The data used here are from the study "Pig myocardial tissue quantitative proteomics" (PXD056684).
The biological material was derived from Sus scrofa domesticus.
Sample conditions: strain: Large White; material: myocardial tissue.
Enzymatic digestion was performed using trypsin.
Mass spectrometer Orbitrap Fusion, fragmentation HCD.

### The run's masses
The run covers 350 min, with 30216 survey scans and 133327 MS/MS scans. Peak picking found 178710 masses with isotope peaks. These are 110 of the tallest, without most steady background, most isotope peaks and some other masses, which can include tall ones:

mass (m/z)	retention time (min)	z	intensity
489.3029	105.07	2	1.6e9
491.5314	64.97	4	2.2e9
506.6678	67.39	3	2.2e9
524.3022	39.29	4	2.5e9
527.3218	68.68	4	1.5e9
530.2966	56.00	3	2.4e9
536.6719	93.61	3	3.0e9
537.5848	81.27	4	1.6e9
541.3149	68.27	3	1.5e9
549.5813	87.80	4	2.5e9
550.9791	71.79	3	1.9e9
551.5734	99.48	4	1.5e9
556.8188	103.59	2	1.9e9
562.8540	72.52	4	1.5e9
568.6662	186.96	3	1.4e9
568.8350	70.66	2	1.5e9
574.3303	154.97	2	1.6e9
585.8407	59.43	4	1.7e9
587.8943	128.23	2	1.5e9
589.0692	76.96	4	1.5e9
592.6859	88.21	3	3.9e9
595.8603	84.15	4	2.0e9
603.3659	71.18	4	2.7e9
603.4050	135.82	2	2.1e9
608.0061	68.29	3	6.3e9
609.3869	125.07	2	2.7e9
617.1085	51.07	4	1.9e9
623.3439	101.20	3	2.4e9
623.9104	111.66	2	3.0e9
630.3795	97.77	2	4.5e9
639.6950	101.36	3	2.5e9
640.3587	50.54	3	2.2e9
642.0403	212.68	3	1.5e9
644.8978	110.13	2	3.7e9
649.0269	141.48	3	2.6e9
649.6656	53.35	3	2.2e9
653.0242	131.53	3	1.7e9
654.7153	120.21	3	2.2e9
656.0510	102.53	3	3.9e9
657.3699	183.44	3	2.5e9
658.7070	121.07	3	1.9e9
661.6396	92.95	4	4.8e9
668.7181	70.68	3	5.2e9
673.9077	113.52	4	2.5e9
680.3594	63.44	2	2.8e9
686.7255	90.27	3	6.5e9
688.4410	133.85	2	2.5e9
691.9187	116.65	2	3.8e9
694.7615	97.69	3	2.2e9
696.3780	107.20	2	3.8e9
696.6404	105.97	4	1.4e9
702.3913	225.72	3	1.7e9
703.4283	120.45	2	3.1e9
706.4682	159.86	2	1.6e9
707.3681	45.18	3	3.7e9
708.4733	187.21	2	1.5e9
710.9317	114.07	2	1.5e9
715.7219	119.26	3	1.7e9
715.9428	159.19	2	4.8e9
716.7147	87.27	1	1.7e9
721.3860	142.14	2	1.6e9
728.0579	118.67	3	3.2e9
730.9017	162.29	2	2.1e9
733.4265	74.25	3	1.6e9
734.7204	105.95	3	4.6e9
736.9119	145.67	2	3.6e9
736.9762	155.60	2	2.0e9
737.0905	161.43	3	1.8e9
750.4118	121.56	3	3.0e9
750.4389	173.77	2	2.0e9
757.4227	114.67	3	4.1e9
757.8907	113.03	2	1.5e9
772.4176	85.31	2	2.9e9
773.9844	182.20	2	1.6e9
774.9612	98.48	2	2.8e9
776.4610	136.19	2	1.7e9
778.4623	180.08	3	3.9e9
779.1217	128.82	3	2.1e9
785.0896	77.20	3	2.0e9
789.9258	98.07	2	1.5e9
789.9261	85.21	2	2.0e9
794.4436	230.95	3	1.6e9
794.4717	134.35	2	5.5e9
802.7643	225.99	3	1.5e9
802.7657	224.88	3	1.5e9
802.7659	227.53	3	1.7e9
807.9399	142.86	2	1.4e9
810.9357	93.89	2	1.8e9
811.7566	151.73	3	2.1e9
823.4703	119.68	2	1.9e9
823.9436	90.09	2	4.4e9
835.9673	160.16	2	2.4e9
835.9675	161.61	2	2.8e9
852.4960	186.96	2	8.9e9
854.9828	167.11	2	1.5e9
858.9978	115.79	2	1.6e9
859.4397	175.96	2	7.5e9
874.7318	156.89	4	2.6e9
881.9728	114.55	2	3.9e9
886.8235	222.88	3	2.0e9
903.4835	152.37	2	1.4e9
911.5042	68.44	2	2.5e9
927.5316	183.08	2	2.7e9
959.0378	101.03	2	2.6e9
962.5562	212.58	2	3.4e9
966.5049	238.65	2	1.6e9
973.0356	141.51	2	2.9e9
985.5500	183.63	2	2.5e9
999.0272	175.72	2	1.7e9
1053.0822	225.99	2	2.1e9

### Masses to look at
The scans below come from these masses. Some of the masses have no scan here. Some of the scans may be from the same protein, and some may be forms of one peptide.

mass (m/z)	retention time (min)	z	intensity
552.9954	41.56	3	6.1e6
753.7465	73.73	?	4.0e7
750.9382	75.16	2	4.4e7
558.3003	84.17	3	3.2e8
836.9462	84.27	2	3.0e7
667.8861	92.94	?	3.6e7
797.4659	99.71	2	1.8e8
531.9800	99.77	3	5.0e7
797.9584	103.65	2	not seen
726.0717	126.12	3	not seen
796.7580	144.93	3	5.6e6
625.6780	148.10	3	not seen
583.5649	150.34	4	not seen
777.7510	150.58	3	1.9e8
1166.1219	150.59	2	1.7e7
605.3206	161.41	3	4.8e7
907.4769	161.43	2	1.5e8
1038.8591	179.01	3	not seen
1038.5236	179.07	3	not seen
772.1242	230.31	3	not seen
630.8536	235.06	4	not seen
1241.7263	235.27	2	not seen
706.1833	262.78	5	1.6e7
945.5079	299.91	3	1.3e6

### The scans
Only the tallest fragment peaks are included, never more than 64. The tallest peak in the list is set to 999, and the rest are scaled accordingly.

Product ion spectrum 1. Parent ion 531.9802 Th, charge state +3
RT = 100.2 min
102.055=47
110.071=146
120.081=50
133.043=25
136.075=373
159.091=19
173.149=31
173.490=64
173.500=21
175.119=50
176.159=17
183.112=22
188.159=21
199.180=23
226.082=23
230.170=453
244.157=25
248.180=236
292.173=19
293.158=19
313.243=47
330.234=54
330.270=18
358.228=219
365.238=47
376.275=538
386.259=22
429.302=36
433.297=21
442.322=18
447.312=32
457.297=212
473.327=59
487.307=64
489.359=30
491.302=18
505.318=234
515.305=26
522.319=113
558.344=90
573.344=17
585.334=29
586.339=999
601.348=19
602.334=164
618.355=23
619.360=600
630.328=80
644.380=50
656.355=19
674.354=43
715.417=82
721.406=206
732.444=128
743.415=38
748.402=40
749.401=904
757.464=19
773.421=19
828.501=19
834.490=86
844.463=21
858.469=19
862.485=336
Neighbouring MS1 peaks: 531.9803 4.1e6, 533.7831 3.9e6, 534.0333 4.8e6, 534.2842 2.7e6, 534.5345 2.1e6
Interpreted peaks: 376.275 -> y1 +K(+229.16), 505.318 -> y2 +E, 619.360 -> y3 +N, 732.444 -> y4 +I, 358.228 -> b1 +(+229.16)-Q, 457.297 -> b2 +V, 586.339 -> b3 +E, 749.401 -> b4 +Y, 862.485 -> b5 +L, 487.307 -> y2-H2O, 244.157 -> y2-H2O++, 601.348 -> y3-H2O, 602.334 -> y3-NH3, 715.417 -> y4-NH3, 828.501 -> y5-NH3, 330.234 -> a1, 429.302 -> a2, 558.344 -> a3, 721.406 -> a4, 834.490 -> a5, 102.055 -> immonium E, 136.075 -> immonium Y, 230.170 -> intact tag
Suggested sequence: (+229.16)-QVEYLINEK(+229.16) 0.99
Protein: Aspartate aminotransferase, cytoplasmic (GOT1, P00503)

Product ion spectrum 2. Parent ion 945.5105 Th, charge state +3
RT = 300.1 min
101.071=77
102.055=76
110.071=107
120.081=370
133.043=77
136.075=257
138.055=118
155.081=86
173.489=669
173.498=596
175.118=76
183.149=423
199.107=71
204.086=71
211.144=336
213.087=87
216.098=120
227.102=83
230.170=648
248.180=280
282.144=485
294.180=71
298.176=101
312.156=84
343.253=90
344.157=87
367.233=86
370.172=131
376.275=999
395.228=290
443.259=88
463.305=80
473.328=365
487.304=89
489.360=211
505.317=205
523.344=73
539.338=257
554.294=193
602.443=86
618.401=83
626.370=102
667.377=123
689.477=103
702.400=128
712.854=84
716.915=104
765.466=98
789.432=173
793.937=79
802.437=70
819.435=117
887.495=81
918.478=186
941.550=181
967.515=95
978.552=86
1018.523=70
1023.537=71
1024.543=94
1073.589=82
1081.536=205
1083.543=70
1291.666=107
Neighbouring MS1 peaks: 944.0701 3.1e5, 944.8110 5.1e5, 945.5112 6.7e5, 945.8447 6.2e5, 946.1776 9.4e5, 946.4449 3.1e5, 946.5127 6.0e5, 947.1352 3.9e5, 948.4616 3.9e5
Interpreted peaks: 376.275 -> y1 +K(+229.16), 539.338 -> y2 +Y, 702.400 -> y3 +Y, 789.432 -> y4 +S, 918.478 -> y5 +E, 1081.536 -> y6 +Y, 1291.666 -> y8 +PL, 282.144 -> b3 +(+42.01)-AAP, 395.228 -> b4 +L, 367.233 -> a4, 298.176 -> internal-PLS, 344.157 -> internal-SQQ, 370.172 -> internal-PTGN, 554.294 -> internal-PLSQQ, 667.377 -> internal-PLSQQI, 101.071 -> immonium Q, 102.055 -> immonium E, 136.075 -> immonium Y, 230.170 -> intact tag
Suggested sequence: (+42.01)-AAPLIPLSQQIPTGNPLYESYYK(+229.16) 0.90
Protein: Epidermal growth factor receptor substrate 15-like 1 (EPS15L1, A0A8D2BXA4)

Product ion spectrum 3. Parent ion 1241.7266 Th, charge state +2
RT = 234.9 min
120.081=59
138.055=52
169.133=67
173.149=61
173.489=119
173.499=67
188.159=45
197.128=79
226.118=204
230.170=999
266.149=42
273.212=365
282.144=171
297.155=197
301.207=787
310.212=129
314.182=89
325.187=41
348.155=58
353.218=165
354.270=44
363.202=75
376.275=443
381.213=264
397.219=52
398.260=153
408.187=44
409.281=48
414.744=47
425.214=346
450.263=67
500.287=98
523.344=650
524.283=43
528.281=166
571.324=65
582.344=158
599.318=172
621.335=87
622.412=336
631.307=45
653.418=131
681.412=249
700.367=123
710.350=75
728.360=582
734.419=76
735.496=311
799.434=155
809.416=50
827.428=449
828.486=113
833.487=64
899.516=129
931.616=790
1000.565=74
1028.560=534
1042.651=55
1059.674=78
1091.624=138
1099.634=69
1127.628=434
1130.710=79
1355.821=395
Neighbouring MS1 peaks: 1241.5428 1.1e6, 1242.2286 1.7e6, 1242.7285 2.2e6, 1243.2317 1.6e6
Interpreted peaks: 376.275 -> y1 +K(+229.16), 523.344 -> y2 +F, 622.412 -> y3 +V, 735.496 -> y4 +L, 931.616 -> y6 +PV, 1059.674 -> y7 +Q, 1130.710 -> y8 +A, 1355.821 -> y10 +PQ, 1091.624 -> y18++, 301.207 -> b1 +(+229.16)-A, 398.260 -> b2 +P, 582.344 -> b4 +PS, 681.412 -> b5 +V, 828.486 -> b6 +F, 899.516 -> b7 +A, 1028.560 -> b8 +E, 1127.628 -> b9 +V, 1042.651 -> y7-NH3, 273.212 -> a1, 653.418 -> a5, 1000.565 -> a8, 1099.634 -> a9, 169.133 -> internal-VP-CO, 197.128 -> internal-VP, 226.118 -> internal-PQ, 282.144 -> internal-PPS, 297.155 -> internal-PQA, 310.212 -> internal-PVL, 325.187 -> internal-VPQ, 348.155 -> internal-FAE, 381.213 -> internal-PPSV, 409.281 -> internal-PVLV, 425.214 -> internal-PQAQ, 528.281 -> internal-PPSVF, 599.318 -> internal-PPSVFA, 621.335 -> internal-PQAQPV, 631.307 -> internal-PSVFAE, 120.081 -> immonium F, 230.170 -> intact tag
Suggested sequence: (+229.16)-APPSVFAEVPQAQPVLVFK(+229.16) 0.99
Protein: Aspartate aminotransferase, cytoplasmic (GOT1, P00503)

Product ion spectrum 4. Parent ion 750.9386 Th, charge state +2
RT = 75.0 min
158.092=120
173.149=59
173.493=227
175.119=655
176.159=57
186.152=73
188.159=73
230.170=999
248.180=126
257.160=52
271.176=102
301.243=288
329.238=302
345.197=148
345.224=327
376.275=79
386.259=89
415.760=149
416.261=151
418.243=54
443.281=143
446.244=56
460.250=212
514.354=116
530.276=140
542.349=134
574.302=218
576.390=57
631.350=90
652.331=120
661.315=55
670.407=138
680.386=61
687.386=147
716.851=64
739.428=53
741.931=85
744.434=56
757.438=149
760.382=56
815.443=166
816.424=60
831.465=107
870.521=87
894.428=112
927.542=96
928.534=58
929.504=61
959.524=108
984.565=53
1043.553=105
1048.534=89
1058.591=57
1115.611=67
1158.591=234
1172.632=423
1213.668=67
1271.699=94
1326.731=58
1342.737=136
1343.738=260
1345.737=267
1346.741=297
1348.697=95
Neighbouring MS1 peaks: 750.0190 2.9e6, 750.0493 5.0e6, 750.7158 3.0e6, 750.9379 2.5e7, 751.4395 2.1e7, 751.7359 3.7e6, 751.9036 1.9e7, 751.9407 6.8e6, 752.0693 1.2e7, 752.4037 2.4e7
Interpreted peaks: 175.119 -> y1 +R, 416.261 -> y4 +GAL, 631.350 -> y7 +GGT, 744.434 -> y8 +L, 831.465 -> y9 +S, 959.524 -> y10 +Q, 1058.591 -> y11 +V, 1115.611 -> y12 +G, 1172.632 -> y13 +G, 329.238 -> b1 +(+229.16)-V, 386.259 -> b2 +G, 443.281 -> b3 +G, 542.349 -> b4 +V, 670.407 -> b5 +Q, 757.438 -> b6 +S, 870.521 -> b7 +L, 927.542 -> b8 +G, 984.565 -> b9 +G, 1213.668 -> b12 +TGA, 158.092 -> y1-NH3, 271.176 -> y2-NH3, 739.428 -> b6-H2O, 301.243 -> a1, 514.354 -> a4, 741.931 -> parent-H2O++, 230.170 -> intact tag
Suggested sequence: (+229.16)-VGGVQSLGGTGALR 0.99
Protein: Aspartate aminotransferase, cytoplasmic (GOT1, P00503)

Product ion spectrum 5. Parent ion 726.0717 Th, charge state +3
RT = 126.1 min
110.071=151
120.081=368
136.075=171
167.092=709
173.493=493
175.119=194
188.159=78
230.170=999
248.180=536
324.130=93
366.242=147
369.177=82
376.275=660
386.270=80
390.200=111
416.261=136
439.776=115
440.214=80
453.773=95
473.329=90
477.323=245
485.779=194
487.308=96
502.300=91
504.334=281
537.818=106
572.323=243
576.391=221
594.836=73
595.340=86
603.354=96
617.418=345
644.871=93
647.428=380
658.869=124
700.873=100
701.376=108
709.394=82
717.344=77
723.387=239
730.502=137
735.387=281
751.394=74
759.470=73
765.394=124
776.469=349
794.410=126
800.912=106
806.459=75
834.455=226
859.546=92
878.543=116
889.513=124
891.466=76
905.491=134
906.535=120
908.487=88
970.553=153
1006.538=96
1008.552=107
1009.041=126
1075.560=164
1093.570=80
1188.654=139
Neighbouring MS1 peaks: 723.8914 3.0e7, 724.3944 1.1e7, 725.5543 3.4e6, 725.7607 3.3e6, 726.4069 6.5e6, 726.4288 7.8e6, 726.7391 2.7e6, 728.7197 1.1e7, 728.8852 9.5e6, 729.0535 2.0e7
Interpreted peaks: 376.275 -> y1 +K(+229.16), 477.323 -> y2 +T, 576.391 -> y3 +V, 647.428 -> y4 +A, 776.469 -> y5 +E, 970.553 -> y6 +H(+57.02), 485.779 -> y6++, 572.323 -> b3 +(+229.16)-NLD, 735.387 -> b4 +Y, 834.455 -> b5 +V, 905.491 -> b6 +A, 1006.538 -> b7 +T, 1093.570 -> b8 +S, 700.873 -> b10++ +IH(+57.02), 765.394 -> b11++ +E, 800.912 -> b12++ +A, 908.487 -> y14-NH3++, 1075.560 -> b8-H2O, 1188.654 -> b9-H2O, 806.459 -> a5, 110.071 -> immonium H, 136.075 -> immonium Y, 230.170 -> intact tag, 701.376 -> b10++ iso1
Suggested sequence: (+229.16)-NLDYVATSIH(+57.02)EAVTK(+229.16) 0.90
Protein: Aspartate aminotransferase, cytoplasmic (GOT1, P00503)

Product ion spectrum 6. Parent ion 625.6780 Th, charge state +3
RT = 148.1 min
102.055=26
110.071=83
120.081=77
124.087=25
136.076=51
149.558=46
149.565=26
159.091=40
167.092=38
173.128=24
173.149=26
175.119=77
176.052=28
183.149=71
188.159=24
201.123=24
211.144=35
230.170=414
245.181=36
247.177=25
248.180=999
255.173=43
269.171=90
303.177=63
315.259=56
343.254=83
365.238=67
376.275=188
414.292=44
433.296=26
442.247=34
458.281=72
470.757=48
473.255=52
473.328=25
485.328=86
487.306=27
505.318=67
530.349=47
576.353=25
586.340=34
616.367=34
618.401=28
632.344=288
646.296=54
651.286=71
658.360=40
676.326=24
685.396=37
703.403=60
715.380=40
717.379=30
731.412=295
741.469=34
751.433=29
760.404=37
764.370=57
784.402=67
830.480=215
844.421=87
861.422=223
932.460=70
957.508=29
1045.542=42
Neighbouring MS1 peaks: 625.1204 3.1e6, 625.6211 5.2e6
Interpreted peaks: 175.119 -> y1 +R, 303.177 -> y3 +AG, 651.286 -> y6 +C(+57.02)TS, 764.370 -> y7 +L, 861.422 -> y8 +P, 932.460 -> y9 +A, 1045.542 -> y10 +I, 632.344 -> b4, 731.412 -> b5 +V, 830.480 -> b6 +V, 230.170 -> intact tag
Suggested sequence: (+229.16)-SVTDVVIAPLC(+57.02)TSAGR 0.99
Protein: Caveolin-2 (CAV2, Q2QLE2)

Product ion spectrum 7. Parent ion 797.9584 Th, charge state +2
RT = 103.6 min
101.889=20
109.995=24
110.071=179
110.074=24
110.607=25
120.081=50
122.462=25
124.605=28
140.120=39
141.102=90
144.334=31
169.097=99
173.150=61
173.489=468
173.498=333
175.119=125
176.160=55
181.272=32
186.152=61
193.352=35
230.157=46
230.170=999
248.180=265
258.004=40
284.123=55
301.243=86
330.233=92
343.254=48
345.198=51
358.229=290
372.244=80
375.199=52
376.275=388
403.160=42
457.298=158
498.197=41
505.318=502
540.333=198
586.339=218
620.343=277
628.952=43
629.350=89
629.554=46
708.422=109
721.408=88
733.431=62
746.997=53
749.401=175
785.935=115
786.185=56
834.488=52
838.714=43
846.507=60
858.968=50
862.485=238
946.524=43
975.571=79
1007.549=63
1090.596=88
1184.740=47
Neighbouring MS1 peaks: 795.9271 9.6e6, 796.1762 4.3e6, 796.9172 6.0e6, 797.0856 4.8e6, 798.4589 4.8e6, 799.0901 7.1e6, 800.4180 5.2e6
Compared with scan 1, this peptide measures about 0.98 Da heavier. The peaks in common include scan 1's b1, b2, b3, b4, b5, y1 and y2. Shifted by that mass: that scan's y3 to 620.343, y4 to 733.431.
Interpreted peaks: 376.275 -> y1 +K(+229.16), 505.318 -> y2 +E, 620.343 -> y3 +N(+0.98), 733.431 -> y4 +I, 846.507 -> y5 +L, 358.229 -> b1 +(+229.16)-Q, 457.298 -> b2 +V, 586.339 -> b3 +E, 749.401 -> b4 +Y, 862.485 -> b5 +L, 975.571 -> b6 +I, 1090.596 -> b7 +N(+0.98), 330.233 -> a1, 721.408 -> a4, 834.488 -> a5, 230.170 -> intact tag
Suggested sequence: (+229.16)-QVEYLIN(+0.98)EK(+229.16) 0.99
Protein: Aspartate aminotransferase, cytoplasmic (GOT1, P00503)

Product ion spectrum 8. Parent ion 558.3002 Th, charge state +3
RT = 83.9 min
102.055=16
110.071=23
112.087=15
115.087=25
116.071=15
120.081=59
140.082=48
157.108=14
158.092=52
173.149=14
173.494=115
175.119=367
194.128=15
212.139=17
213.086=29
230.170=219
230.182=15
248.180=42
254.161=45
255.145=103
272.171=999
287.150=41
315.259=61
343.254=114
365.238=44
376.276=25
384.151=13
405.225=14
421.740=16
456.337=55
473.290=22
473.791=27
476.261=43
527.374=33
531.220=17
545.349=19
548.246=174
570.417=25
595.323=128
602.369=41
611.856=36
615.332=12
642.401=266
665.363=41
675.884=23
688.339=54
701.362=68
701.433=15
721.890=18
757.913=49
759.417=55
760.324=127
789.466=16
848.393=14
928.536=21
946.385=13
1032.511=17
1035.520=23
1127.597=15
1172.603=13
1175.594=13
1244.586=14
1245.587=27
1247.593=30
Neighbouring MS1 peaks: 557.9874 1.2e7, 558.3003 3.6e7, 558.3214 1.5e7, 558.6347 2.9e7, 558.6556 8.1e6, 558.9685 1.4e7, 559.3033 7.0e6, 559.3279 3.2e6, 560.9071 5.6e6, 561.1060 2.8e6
Interpreted peaks: 175.119 -> y1 +R, 272.171 -> y2 +P, 343.254 -> b1 +(+229.16)-L, 456.337 -> b2 +I, 527.374 -> b3 +A, 642.401 -> b4 +D, 789.466 -> b5 +F, 473.290 -> b6++ +R, 595.323 -> b8++ +ED, 701.362 -> b10++ +PD, 157.108 -> y1-H2O, 158.092 -> y1-NH3, 254.161 -> y2-H2O, 255.145 -> y2-NH3, 928.536 -> b6-NH3, 1172.603 -> b8-NH3, 315.259 -> a1, 213.086 -> internal-DP, 548.246 -> internal-DFRE, 102.055 -> immonium E, 112.087 -> immonium R-NH3, 120.081 -> immonium F, 230.170 -> intact tag
Suggested sequence: (+229.16)-LIADFREDPDPR 0.99
Protein: Aspartate aminotransferase, cytoplasmic (GOT1, P00503)

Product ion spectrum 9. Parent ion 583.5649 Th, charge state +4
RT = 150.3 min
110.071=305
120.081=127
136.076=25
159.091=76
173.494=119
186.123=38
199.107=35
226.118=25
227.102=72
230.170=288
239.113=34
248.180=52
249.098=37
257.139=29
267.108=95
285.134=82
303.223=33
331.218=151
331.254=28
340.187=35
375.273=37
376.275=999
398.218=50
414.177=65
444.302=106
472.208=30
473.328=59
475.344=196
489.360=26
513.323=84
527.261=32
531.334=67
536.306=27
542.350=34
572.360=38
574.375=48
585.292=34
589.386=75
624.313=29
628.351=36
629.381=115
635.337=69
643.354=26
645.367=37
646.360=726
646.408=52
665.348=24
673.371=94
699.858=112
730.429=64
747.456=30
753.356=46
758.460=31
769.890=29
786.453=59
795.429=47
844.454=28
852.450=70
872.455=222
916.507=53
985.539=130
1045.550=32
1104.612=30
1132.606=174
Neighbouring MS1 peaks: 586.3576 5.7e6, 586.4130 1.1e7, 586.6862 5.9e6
Interpreted peaks: 376.275 -> y1 +K(+229.16), 475.344 -> y2 +V, 589.386 -> y3 +N, 646.408 -> y4 +G, 747.456 -> y5 +T, 331.218 -> b1 +(+229.16)-T, 444.302 -> b2 +L, 531.334 -> b3 +S, 646.360 -> b4 +D, 872.455 -> b6 +PE, 985.539 -> b7 +L, 1132.606 -> b8 +F, 635.337 -> b9++ +H, 699.858 -> b10++ +E, 572.360 -> y3-NH3, 629.381 -> y4-NH3, 730.429 -> y5-NH3, 916.507 -> y6-NH3, 1045.550 -> y7-NH3, 665.348 -> y9-NH3++, 513.323 -> b3-H2O, 628.351 -> b4-H2O, 303.223 -> a1, 1104.612 -> a8, 199.107 -> internal-PE-CO, 227.102 -> internal-PE, 239.113 -> internal-HE-CO, 249.098 -> internal-HE-H2O, 257.139 -> internal-FH-CO, 267.108 -> internal-HE, 285.134 -> internal-FH, 340.187 -> internal-PEL, 398.218 -> internal-LFH, 414.177 -> internal-FHE, 527.261 -> internal-ELFH, 624.313 -> internal-PELFH, 753.356 -> internal-PELFHE, 110.071 -> immonium H, 120.081 -> immonium F, 159.091 -> immonium W, 230.170 -> intact tag
Suggested sequence: (+229.16)-TLSDPELFHEWTGNVK(+229.16) 0.99
Protein: Aspartate aminotransferase, cytoplasmic (GOT1, P00503)

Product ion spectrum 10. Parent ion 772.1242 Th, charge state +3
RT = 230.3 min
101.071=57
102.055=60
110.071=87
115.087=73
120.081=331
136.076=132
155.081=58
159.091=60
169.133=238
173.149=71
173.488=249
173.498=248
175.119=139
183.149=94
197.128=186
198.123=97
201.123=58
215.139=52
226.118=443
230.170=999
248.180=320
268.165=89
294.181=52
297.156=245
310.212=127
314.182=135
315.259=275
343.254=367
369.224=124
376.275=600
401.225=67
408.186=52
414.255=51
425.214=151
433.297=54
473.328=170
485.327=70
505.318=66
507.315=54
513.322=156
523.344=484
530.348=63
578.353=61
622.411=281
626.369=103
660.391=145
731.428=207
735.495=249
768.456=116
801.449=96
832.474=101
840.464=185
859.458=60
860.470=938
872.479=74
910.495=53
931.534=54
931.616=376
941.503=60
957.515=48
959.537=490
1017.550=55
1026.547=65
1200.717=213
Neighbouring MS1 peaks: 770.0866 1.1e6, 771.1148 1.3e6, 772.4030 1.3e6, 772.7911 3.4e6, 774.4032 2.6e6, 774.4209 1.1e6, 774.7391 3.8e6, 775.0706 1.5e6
Compared with scan 3, this peptide measures about 168.09 Da lighter. Shared peaks include that scan's y1, y2, y3, y4 and y6. Shifted by that mass: scan 3's b4 to 414.255 (b2 here), b5 to 513.322 (b3 here), b6 to 660.391 (b4 here), b7 to 731.428 (b5 here), b8 to 860.470 (b6 here).
Interpreted peaks: 376.275 -> y1 +K(+229.16), 523.344 -> y2 +F, 622.411 -> y3 +V, 735.495 -> y4 +L, 931.616 -> y6 +PV, 414.255 -> b2 +(+229.16)-PS, 513.322 -> b3 +V, 660.391 -> b4 +F, 731.428 -> b5 +A, 860.470 -> b6 +E, 959.537 -> b7 +V, 485.327 -> a3, 832.474 -> a6, 297.156 -> internal-PQA, 310.212 -> internal-PVL, 425.214 -> internal-PQAQ, 101.071 -> immonium Q, 102.055 -> immonium E, 120.081 -> immonium F, 230.170 -> intact tag
Suggested sequence: (+229.16)-PSVFAEVPQAQPVLVFK(+229.16) 0.99
Protein: Aspartate aminotransferase, cytoplasmic (GOT1, P00503)

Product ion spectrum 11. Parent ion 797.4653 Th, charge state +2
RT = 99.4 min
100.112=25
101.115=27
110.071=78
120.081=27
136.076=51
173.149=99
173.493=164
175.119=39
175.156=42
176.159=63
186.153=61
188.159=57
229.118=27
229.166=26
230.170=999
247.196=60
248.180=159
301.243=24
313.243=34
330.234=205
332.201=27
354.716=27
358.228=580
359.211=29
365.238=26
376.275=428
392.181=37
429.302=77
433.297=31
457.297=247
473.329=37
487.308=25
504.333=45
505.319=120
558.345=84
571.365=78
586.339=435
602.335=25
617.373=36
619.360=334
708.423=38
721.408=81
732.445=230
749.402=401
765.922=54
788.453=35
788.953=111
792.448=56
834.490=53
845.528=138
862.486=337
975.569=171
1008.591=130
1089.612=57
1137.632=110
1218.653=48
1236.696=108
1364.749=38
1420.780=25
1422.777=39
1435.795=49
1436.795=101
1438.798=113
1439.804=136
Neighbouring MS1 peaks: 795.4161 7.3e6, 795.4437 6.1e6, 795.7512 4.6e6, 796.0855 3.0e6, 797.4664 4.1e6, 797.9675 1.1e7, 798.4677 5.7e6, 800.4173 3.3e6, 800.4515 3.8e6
Same neutral mass as scan 1, at another charge. Shared peaks include scan 1's b2, b3, b4, b5, y1, y2, y3 and y4.
Interpreted peaks: 376.275 -> y1 +K(+229.16), 505.319 -> y2 +E, 619.360 -> y3 +N, 732.445 -> y4 +I, 845.528 -> y5 +L, 1008.591 -> y6 +Y, 1137.632 -> y7 +E, 1236.696 -> y8 +V, 358.228 -> b1 +(+229.16)-Q, 457.297 -> b2 +V, 586.339 -> b3 +E, 749.402 -> b4 +Y, 862.486 -> b5 +L, 975.569 -> b6 +I, 1089.612 -> b7 +N, 1218.653 -> b8 +E, 487.308 -> y2-H2O, 602.335 -> y3-NH3, 330.234 -> a1, 429.302 -> a2, 558.345 -> a3, 721.408 -> a4, 834.490 -> a5, 788.453 -> parent-H2O++, 788.953 -> parent-NH3++, 229.118 -> internal-VE, 392.181 -> internal-VEY, 136.076 -> immonium Y, 230.170 -> intact tag
Suggested sequence: (+229.16)-QVEYLINEK(+229.16) 0.99
Protein: Aspartate aminotransferase, cytoplasmic (GOT1, P00503)

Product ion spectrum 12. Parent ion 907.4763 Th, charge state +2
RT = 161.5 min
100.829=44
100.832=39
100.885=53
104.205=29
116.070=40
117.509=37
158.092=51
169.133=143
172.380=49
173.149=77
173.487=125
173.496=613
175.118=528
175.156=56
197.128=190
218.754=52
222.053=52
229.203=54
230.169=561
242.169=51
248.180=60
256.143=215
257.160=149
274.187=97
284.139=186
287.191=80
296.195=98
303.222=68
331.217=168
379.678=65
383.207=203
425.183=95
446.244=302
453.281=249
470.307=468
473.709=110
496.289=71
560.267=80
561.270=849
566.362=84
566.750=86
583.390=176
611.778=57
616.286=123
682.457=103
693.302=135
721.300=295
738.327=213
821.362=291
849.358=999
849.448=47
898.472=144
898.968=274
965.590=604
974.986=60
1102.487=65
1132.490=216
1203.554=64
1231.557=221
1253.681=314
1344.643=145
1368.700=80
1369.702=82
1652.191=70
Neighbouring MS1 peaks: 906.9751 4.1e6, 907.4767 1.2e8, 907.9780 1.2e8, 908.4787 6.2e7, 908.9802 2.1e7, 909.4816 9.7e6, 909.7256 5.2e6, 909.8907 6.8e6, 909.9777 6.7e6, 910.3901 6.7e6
Interpreted peaks: 175.118 -> y1 +R, 274.187 -> y2 +V, 470.307 -> y4 +PV, 583.390 -> y5 +L, 682.457 -> y6 +V, 965.590 -> y8 +PW, 1253.681 -> y10 +C(+57.02)Q, 1368.700 -> y11 +D, 331.217 -> b1 +(+229.16)-T, 446.244 -> b2 +D, 561.270 -> b3 +D, 721.300 -> b4 +C(+57.02), 849.358 -> b5 +Q, 1132.490 -> b7 +PW, 1231.557 -> b8 +V, 1344.643 -> b9 +L, 158.092 -> y1-NH3, 257.160 -> y2-NH3, 453.281 -> y4-NH3, 566.362 -> y5-NH3, 303.222 -> a1, 693.302 -> a4, 821.362 -> a5, 898.472 -> parent-H2O++, 898.968 -> parent-NH3++, 169.133 -> internal-PV-CO, 197.128 -> internal-PV, 256.143 -> internal-PW-CO, 284.139 -> internal-PW, 296.195 -> internal-PVV, 383.207 -> internal-PWV, 496.289 -> internal-PWVL, 230.169 -> intact tag, 1369.702 -> y11 iso1
Suggested sequence: (+229.16)-TDDC(+57.02)QPWVLPVVR 0.99
Protein: Aspartate aminotransferase, cytoplasmic (GOT1, P00503)

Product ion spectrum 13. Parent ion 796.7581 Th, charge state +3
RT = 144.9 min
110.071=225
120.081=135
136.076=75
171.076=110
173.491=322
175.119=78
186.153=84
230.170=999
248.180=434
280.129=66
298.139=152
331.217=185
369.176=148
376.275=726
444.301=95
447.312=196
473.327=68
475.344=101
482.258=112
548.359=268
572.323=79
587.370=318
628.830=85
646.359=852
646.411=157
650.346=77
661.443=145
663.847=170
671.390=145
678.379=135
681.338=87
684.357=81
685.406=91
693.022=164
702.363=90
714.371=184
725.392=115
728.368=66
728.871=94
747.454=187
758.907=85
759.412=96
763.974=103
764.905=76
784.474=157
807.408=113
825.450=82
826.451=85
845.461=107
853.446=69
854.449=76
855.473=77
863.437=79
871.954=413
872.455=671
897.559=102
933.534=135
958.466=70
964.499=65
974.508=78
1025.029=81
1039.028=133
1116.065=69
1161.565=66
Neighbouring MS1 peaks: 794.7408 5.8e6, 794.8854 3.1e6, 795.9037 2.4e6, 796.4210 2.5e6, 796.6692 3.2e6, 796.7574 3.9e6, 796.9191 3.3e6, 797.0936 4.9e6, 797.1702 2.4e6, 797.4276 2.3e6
Compared with scan 9, the neutral mass is about 57.02 Da heavier. Recurring here: scan 9's b1, b2, b4, b6, y1, y2, y4 and y5. Shifted by that mass, divided by the ion's charge: scan 9's b9++ to 663.847, b10++ to 728.368.
Interpreted peaks: 376.275 -> y1 +K(+229.16), 475.344 -> y2 +V, 646.411 -> y4 +GN, 747.454 -> y5 +T, 933.534 -> y6 +W, 628.830 -> y8++ +H(+57.02)E, 702.363 -> y9++ +F, 758.907 -> y10++ +L, 871.954 -> y12++ +PE, 331.217 -> b1 +(+229.16)-T, 444.301 -> b2 +L, 646.359 -> b4 +SD, 872.455 -> b6 +PE, 663.847 -> b9++ +LFH(+57.02), 728.368 -> b10++ +E, 863.437 -> y12-NH3++, 854.449 -> b6-H2O, 681.338 -> internal-PELFH(+57.02), 110.071 -> immonium H, 120.081 -> immonium F, 230.170 -> intact tag, 728.871 -> b10++ iso1, 759.412 -> y10++ iso1
Suggested sequence: (+229.16)-TLSDPELFH(+57.02)EWTGNVK(+229.16) 0.90
Protein: Aspartate aminotransferase, cytoplasmic (GOT1, P00503)

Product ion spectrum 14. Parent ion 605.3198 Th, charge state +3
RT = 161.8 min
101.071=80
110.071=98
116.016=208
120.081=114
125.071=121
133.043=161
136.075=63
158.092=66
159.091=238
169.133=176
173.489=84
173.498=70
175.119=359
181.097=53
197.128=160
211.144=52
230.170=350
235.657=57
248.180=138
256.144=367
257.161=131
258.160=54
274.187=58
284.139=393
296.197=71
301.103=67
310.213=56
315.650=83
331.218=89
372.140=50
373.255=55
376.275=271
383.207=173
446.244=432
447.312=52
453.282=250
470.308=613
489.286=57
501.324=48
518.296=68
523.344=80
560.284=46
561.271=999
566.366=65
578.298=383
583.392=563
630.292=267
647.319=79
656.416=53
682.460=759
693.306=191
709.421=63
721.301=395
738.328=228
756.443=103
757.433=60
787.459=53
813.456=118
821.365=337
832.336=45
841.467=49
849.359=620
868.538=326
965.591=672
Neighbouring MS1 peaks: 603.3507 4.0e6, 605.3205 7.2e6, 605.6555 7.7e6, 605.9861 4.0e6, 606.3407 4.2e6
Same neutral mass as scan 12, in a different charge state and at about the same time. The peaks in common include scan 12's b4, b5, y1, y2, y4, y5, y6 and y8.
Interpreted peaks: 175.119 -> y1 +R, 274.187 -> y2 +V, 373.255 -> y3 +V, 470.308 -> y4 +P, 235.657 -> y4++, 583.392 -> y5 +L, 682.460 -> y6 +V, 868.538 -> y7 +W, 965.591 -> y8 +P, 331.218 -> b1 +(+229.16)-T, 446.244 -> b2 +D, 561.271 -> b3 +D, 721.301 -> b4 +C(+57.02), 849.359 -> b5 +Q, 158.092 -> y1-NH3, 257.161 -> y2-NH3, 453.282 -> y4-NH3, 566.366 -> y5-NH3, 832.336 -> b5-NH3, 693.306 -> a4, 821.365 -> a5, 169.133 -> internal-PV-CO, 197.128 -> internal-PV, 211.144 -> internal-LP, 256.144 -> internal-PW-CO, 284.139 -> internal-PW, 296.197 -> internal-PVV, 310.213 -> internal-VLP, 383.207 -> internal-PWV, 101.071 -> immonium Q, 133.043 -> immonium C(cam), 159.091 -> immonium W, 230.170 -> intact tag
Suggested sequence: (+229.16)-TDDC(+57.02)QPWVLPVVR 0.99
Protein: Aspartate aminotransferase, cytoplasmic (GOT1, P00503)

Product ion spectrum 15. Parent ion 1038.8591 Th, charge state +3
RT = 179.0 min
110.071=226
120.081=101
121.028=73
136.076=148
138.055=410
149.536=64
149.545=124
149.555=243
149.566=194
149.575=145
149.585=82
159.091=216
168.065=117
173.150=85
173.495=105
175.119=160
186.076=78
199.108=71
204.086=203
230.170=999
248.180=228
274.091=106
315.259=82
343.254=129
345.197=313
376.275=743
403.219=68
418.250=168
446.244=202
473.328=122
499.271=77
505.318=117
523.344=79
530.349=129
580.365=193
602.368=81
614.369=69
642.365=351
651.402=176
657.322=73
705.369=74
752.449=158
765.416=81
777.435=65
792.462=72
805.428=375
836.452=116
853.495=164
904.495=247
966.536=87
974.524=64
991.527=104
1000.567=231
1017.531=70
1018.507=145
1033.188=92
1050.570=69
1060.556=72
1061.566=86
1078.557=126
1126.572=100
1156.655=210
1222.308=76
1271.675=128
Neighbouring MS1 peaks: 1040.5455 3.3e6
Interpreted peaks: 376.275 -> y1 +K(+229.16), 523.344 -> y2 +F, 580.365 -> y3 +G, 651.402 -> y4 +A, 752.449 -> y5 +T, 853.495 -> y6 +T, 1000.567 -> y7 +F, 1156.655 -> y9 +GV, 1271.675 -> y10 +N(+0.98), 1018.507 -> y16++, 345.197 -> b1 +(+229.16)-D, 446.244 -> b2 +T, 642.365 -> b4 +PV, 805.428 -> b5 +Y, 904.495 -> b6 +V, 991.527 -> b7 +S, 1078.557 -> b8 +S, 1060.556 -> b8-H2O, 418.250 -> a2, 614.369 -> a4, 777.435 -> a5, 1050.570 -> a8, 199.108 -> internal-TP, 110.071 -> immonium H, 120.081 -> immonium F, 136.076 -> immonium Y, 159.091 -> immonium W, 230.170 -> intact tag, 1061.566 -> b8-H2O iso1
Suggested sequence: (+229.16)-DTPVYVSSPTWENHN(+0.98)GVFTTAGFK(+229.16) at M+1 0.90
Protein: Aspartate aminotransferase, cytoplasmic (GOT1, P00503)

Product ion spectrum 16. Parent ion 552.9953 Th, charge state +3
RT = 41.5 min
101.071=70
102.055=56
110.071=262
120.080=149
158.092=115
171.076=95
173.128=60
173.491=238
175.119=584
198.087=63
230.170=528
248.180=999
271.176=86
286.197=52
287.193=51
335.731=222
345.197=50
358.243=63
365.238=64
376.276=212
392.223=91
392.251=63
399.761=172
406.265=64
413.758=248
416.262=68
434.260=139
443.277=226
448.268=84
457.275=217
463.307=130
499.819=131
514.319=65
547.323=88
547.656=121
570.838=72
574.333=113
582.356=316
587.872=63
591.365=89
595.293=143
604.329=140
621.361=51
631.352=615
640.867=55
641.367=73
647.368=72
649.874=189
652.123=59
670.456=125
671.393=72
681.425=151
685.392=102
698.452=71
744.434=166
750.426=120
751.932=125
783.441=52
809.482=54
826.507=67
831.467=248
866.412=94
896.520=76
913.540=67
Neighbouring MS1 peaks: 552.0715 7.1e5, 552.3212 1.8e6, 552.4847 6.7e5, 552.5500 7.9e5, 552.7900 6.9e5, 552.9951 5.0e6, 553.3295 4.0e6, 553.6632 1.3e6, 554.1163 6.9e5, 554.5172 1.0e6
Compared with scan 4, the neutral mass is about 156.10 Da heavier. The peaks in common include scan 4's y1, y4, y7, y8 and y9. Shifted by that mass: that scan's b4 to 698.452 (b5 here), b5 to 826.507 (b6 here), b6 to 913.540 (b7 here).
Interpreted peaks: 175.119 -> y1 +R, 416.262 -> y4 +GAL, 574.333 -> y6 +GT, 631.352 -> y7 +G, 744.434 -> y8 +L, 831.467 -> y9 +S, 698.452 -> b5, 826.507 -> b6 +Q, 413.758 -> b6++, 913.540 -> b7 +S, 457.275 -> b7++, 570.838 -> b10++ +LGG, 621.361 -> b11++ +T, 649.874 -> b12++ +G, 685.392 -> b13++ +A, 158.092 -> y1-NH3, 271.176 -> y2-NH3, 582.356 -> b4-NH3, 681.425 -> b5-NH3, 809.482 -> b6-NH3, 896.520 -> b7-NH3, 448.268 -> b7-H2O++, 640.867 -> b12-H2O++, 670.456 -> a5, 547.323 -> parent-NH3+++, 101.071 -> immonium Q, 230.170 -> intact tag, 547.656 -> parent-NH3+++ iso1, 641.367 -> b12-H2O++ iso1
Suggested sequence: (+229.16)-RVGGVQSLGGTGALR 0.99
Protein: Aspartate aminotransferase, cytoplasmic (GOT1, P00503)

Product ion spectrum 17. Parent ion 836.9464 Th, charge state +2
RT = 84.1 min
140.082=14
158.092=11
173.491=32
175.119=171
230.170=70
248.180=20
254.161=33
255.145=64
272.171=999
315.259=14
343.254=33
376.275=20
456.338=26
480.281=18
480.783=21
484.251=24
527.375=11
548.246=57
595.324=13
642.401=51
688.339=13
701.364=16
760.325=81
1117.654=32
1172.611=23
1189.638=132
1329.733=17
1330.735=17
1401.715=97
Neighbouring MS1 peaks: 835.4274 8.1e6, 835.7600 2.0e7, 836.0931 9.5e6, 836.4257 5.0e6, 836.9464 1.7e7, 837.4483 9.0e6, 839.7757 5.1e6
The same neutral mass as scan 8, at another charge and at about the same time. Shared peaks include that scan's b1, b2, b3, b4, b8++, b10++, y1 and y2.
Interpreted peaks: 175.119 -> y1 +R, 272.171 -> y2 +P, 484.251 -> y4 +PD, 343.254 -> b1 +(+229.16)-L, 456.338 -> b2 +I, 527.375 -> b3 +A, 642.401 -> b4 +D, 1189.638 -> b8, 595.324 -> b8++, 1401.715 -> b10 +PD, 701.364 -> b10++, 158.092 -> y1-NH3, 254.161 -> y2-H2O, 255.145 -> y2-NH3, 1172.611 -> b8-NH3, 315.259 -> a1, 548.246 -> internal-DFRE, 230.170 -> intact tag
Suggested sequence: (+229.16)-LIADFREDPDPR 0.99
Protein: Aspartate aminotransferase, cytoplasmic (GOT1, P00503)

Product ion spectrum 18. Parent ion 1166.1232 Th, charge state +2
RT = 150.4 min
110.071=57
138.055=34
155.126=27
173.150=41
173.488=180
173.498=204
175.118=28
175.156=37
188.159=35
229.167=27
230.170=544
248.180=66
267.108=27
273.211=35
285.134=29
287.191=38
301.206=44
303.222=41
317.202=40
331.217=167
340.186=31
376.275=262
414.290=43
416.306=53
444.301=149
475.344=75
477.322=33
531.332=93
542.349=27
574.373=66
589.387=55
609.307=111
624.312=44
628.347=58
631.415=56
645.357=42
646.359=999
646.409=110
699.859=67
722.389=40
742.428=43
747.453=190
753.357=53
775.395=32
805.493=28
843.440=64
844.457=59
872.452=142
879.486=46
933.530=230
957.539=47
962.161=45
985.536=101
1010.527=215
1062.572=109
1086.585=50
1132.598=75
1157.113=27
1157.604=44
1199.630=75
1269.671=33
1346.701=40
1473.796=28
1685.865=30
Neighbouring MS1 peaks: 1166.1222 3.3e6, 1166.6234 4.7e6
The same neutral mass as scan 9, at another charge and at about the same time. Recurring here: scan 9's b7, b8, b10++, y1, y2, y3, y4 and y5.
Interpreted peaks: 376.275 -> y1 +K(+229.16), 475.344 -> y2 +V, 589.387 -> y3 +N, 646.409 -> y4 +G, 747.453 -> y5 +T, 933.530 -> y6 +W, 1062.572 -> y7 +E, 1199.630 -> y8 +H, 1346.701 -> y9 +F, 843.440 -> y12++ +PEL, 331.217 -> b1 +(+229.16)-T, 444.301 -> b2 +L, 531.332 -> b3 +S, 646.359 -> b4 +D, 872.452 -> b6 +PE, 985.536 -> b7 +L, 1132.598 -> b8 +F, 1269.671 -> b9 +H, 699.859 -> b10++ +E, 628.347 -> b4-H2O, 303.222 -> a1, 416.306 -> a2, 844.457 -> a6, 957.539 -> a7, 1157.113 -> parent-H2O++, 1157.604 -> parent-NH3++, 267.108 -> internal-HE, 285.134 -> internal-FH, 340.186 -> internal-PEL, 624.312 -> internal-PELFH, 753.357 -> internal-PELFHE, 110.071 -> immonium H, 230.170 -> intact tag
Suggested sequence: (+229.16)-TLSDPELFHEWTGNVK(+229.16) 0.99
Protein: Aspartate aminotransferase, cytoplasmic (GOT1, P00503)

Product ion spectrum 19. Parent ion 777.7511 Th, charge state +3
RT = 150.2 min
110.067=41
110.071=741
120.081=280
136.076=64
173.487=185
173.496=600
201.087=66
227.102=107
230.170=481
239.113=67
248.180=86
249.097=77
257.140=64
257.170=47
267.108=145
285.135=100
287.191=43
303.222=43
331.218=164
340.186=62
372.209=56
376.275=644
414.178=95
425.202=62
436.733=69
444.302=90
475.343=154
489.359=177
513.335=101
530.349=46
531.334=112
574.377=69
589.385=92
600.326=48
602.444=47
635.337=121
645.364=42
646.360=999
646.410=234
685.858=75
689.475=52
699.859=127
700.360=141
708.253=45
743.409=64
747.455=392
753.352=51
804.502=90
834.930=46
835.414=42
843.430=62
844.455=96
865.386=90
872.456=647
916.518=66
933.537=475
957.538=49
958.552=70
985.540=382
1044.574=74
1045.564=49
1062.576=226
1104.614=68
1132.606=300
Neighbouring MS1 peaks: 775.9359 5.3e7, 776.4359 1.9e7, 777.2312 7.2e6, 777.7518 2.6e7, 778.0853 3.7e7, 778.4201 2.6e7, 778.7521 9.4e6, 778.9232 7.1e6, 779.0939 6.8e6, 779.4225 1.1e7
The same neutral mass as scan 18, in a different charge state and at about the same time. The peaks in common include that scan's b10++, y1, y2, y3, y4, y5, y6 and y7.
Interpreted peaks: 376.275 -> y1 +K(+229.16), 475.343 -> y2 +V, 589.385 -> y3 +N, 646.410 -> y4 +G, 747.455 -> y5 +T, 933.537 -> y6 +W, 1062.576 -> y7 +E, 600.326 -> y8++ +H, 331.218 -> b1 +(+229.16)-T, 444.302 -> b2 +L, 531.334 -> b3 +S, 646.360 -> b4 +D, 743.409 -> b5 +P, 872.456 -> b6 +E, 985.540 -> b7 +L, 1132.606 -> b8 +F, 635.337 -> b9++ +H, 699.859 -> b10++ +E, 1044.574 -> y7-H2O, 834.930 -> y12-NH3++, 303.222 -> a1, 844.455 -> a6, 1104.614 -> a8, 227.102 -> internal-PE, 239.113 -> internal-HE-CO, 249.097 -> internal-HE-H2O, 257.140 -> internal-FH-CO, 267.108 -> internal-HE, 285.135 -> internal-FH, 340.186 -> internal-PEL, 414.178 -> internal-FHE, 753.352 -> internal-PELFHE, 110.071 -> immonium H, 120.081 -> immonium F, 230.170 -> intact tag, 700.360 -> b10++ iso1
Suggested sequence: (+229.16)-TLSDPELFHEWTGNVK(+229.16) 0.99
Protein: Aspartate aminotransferase, cytoplasmic (GOT1, P00503)

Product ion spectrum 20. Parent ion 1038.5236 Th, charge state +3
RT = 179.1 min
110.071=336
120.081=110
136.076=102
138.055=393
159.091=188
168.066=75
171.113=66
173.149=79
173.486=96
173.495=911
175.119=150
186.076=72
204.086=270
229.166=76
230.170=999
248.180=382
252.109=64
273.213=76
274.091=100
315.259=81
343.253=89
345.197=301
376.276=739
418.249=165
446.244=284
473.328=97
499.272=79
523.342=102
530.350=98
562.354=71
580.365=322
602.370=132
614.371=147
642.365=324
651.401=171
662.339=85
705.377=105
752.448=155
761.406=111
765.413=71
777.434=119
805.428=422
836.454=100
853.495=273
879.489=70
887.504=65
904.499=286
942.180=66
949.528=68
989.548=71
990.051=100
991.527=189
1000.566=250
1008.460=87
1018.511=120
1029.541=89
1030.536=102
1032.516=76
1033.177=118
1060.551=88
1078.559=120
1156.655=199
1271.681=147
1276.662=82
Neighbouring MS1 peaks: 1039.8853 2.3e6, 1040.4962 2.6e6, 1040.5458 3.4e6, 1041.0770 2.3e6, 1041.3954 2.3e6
Interpreted peaks: 376.276 -> y1 +K(+229.16), 523.342 -> y2 +F, 580.365 -> y3 +G, 651.401 -> y4 +A, 752.448 -> y5 +T, 853.495 -> y6 +T, 1000.566 -> y7 +F, 1156.655 -> y9 +GV, 1271.681 -> y10 +N(+0.98), 1018.511 -> y16++, 345.197 -> b1 +(+229.16)-D, 446.244 -> b2 +T, 642.365 -> b4 +PV, 805.428 -> b5 +Y, 904.499 -> b6 +V, 991.527 -> b7 +S, 1078.559 -> b8 +S, 1276.662 -> b10 +PT, 562.354 -> y3-H2O, 1060.551 -> b8-H2O, 418.249 -> a2, 614.371 -> a4, 777.434 -> a5, 1032.516 -> parent-H2O+++, 252.109 -> internal-NH, 110.071 -> immonium H, 120.081 -> immonium F, 136.076 -> immonium Y, 159.091 -> immonium W, 230.170 -> intact tag
Suggested sequence: (+229.16)-DTPVYVSSPTWENHN(+0.98)GVFTTAGFK(+229.16) 0.98
Protein: Aspartate aminotransferase, cytoplasmic (GOT1, P00503)

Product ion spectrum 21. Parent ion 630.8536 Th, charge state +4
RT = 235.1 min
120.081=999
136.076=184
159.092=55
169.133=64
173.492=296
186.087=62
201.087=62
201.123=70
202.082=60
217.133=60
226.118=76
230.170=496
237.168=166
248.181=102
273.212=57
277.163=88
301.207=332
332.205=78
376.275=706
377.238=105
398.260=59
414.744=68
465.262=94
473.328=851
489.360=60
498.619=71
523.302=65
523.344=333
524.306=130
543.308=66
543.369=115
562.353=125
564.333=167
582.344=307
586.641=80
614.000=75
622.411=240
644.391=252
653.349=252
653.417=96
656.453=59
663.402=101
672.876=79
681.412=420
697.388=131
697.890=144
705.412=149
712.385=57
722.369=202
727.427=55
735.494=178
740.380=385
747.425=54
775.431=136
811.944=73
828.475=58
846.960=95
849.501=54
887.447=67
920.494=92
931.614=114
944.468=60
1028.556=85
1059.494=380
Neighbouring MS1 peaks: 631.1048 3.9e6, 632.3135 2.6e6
Interpreted peaks: none
Suggested sequence: unidentified

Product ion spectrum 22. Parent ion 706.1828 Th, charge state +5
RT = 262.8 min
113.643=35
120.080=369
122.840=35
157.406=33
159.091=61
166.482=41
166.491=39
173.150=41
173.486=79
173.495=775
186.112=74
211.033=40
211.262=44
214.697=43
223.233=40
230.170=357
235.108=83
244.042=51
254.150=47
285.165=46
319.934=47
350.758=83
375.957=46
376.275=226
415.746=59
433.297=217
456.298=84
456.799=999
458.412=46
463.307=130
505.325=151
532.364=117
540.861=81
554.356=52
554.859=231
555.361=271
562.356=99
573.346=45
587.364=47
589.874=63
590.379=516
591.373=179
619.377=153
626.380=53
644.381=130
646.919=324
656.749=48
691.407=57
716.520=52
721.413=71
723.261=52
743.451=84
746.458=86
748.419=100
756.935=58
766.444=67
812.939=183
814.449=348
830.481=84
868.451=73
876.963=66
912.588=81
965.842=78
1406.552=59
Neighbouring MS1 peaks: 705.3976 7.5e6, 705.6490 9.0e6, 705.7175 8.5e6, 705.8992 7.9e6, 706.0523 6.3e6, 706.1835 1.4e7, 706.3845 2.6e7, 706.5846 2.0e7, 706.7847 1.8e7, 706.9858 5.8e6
Interpreted peaks: none
Suggested sequence: not identified

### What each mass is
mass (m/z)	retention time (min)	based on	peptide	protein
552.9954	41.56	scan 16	(+229.16)-RVGGVQSLGGTGALR	GOT1
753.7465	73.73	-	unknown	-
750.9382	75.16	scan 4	(+229.16)-VGGVQSLGGTGALR	GOT1
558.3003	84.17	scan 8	(+229.16)-LIADFREDPDPR	GOT1
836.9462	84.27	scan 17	(+229.16)-LIADFREDPDPR	GOT1
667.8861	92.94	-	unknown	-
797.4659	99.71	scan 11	(+229.16)-QVEYLINEK(+229.16)	GOT1
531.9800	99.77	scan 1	(+229.16)-QVEYLINEK(+229.16)	GOT1
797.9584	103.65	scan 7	(+229.16)-QVEYLIN(+0.98)EK(+229.16)	GOT1
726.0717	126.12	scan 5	(+229.16)-NLDYVATSIH(+57.02)EAVTK(+229.16)	GOT1
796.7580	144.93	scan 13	(+229.16)-TLSDPELFH(+57.02)EWTGNVK(+229.16)	GOT1
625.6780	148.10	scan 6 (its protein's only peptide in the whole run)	(+229.16)-SVTDVVIAPLC(+57.02)TSAGR	CAV2 (rests on one peptide)
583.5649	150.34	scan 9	(+229.16)-TLSDPELFHEWTGNVK(+229.16)	GOT1
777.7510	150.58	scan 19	(+229.16)-TLSDPELFHEWTGNVK(+229.16)	GOT1
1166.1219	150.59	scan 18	(+229.16)-TLSDPELFHEWTGNVK(+229.16)	GOT1
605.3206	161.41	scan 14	(+229.16)-TDDC(+57.02)QPWVLPVVR	GOT1
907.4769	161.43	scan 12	(+229.16)-TDDC(+57.02)QPWVLPVVR	GOT1
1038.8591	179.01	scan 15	(+229.16)-DTPVYVSSPTWENHN(+0.98)GVFTTAGFK(+229.16) at M+1	GOT1
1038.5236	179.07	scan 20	(+229.16)-DTPVYVSSPTWENHN(+0.98)GVFTTAGFK(+229.16)	GOT1
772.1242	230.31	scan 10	(+229.16)-PSVFAEVPQAQPVLVFK(+229.16)	GOT1
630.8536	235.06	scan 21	unknown	-
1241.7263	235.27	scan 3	(+229.16)-APPSVFAEVPQAQPVLVFK(+229.16)	GOT1
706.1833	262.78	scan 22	unknown	-
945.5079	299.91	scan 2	(+42.01)-AAPLIPLSQQIPTGNPLYESYYK(+229.16)	EPS15L1

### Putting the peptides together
- Scans 1, 3, 4, 5, 7, 8, 9, 10, 11, 12, 13, 14, 15, 16, 17, 18, 19 and 20: 10 peptides of Aspartate aminotransferase, cytoplasmic (GOT1, P00503). These scans cover residues 2-32, 43-55, 100-114, 131-154, 310-325, 370-378 and 397-411 of its 413 residues.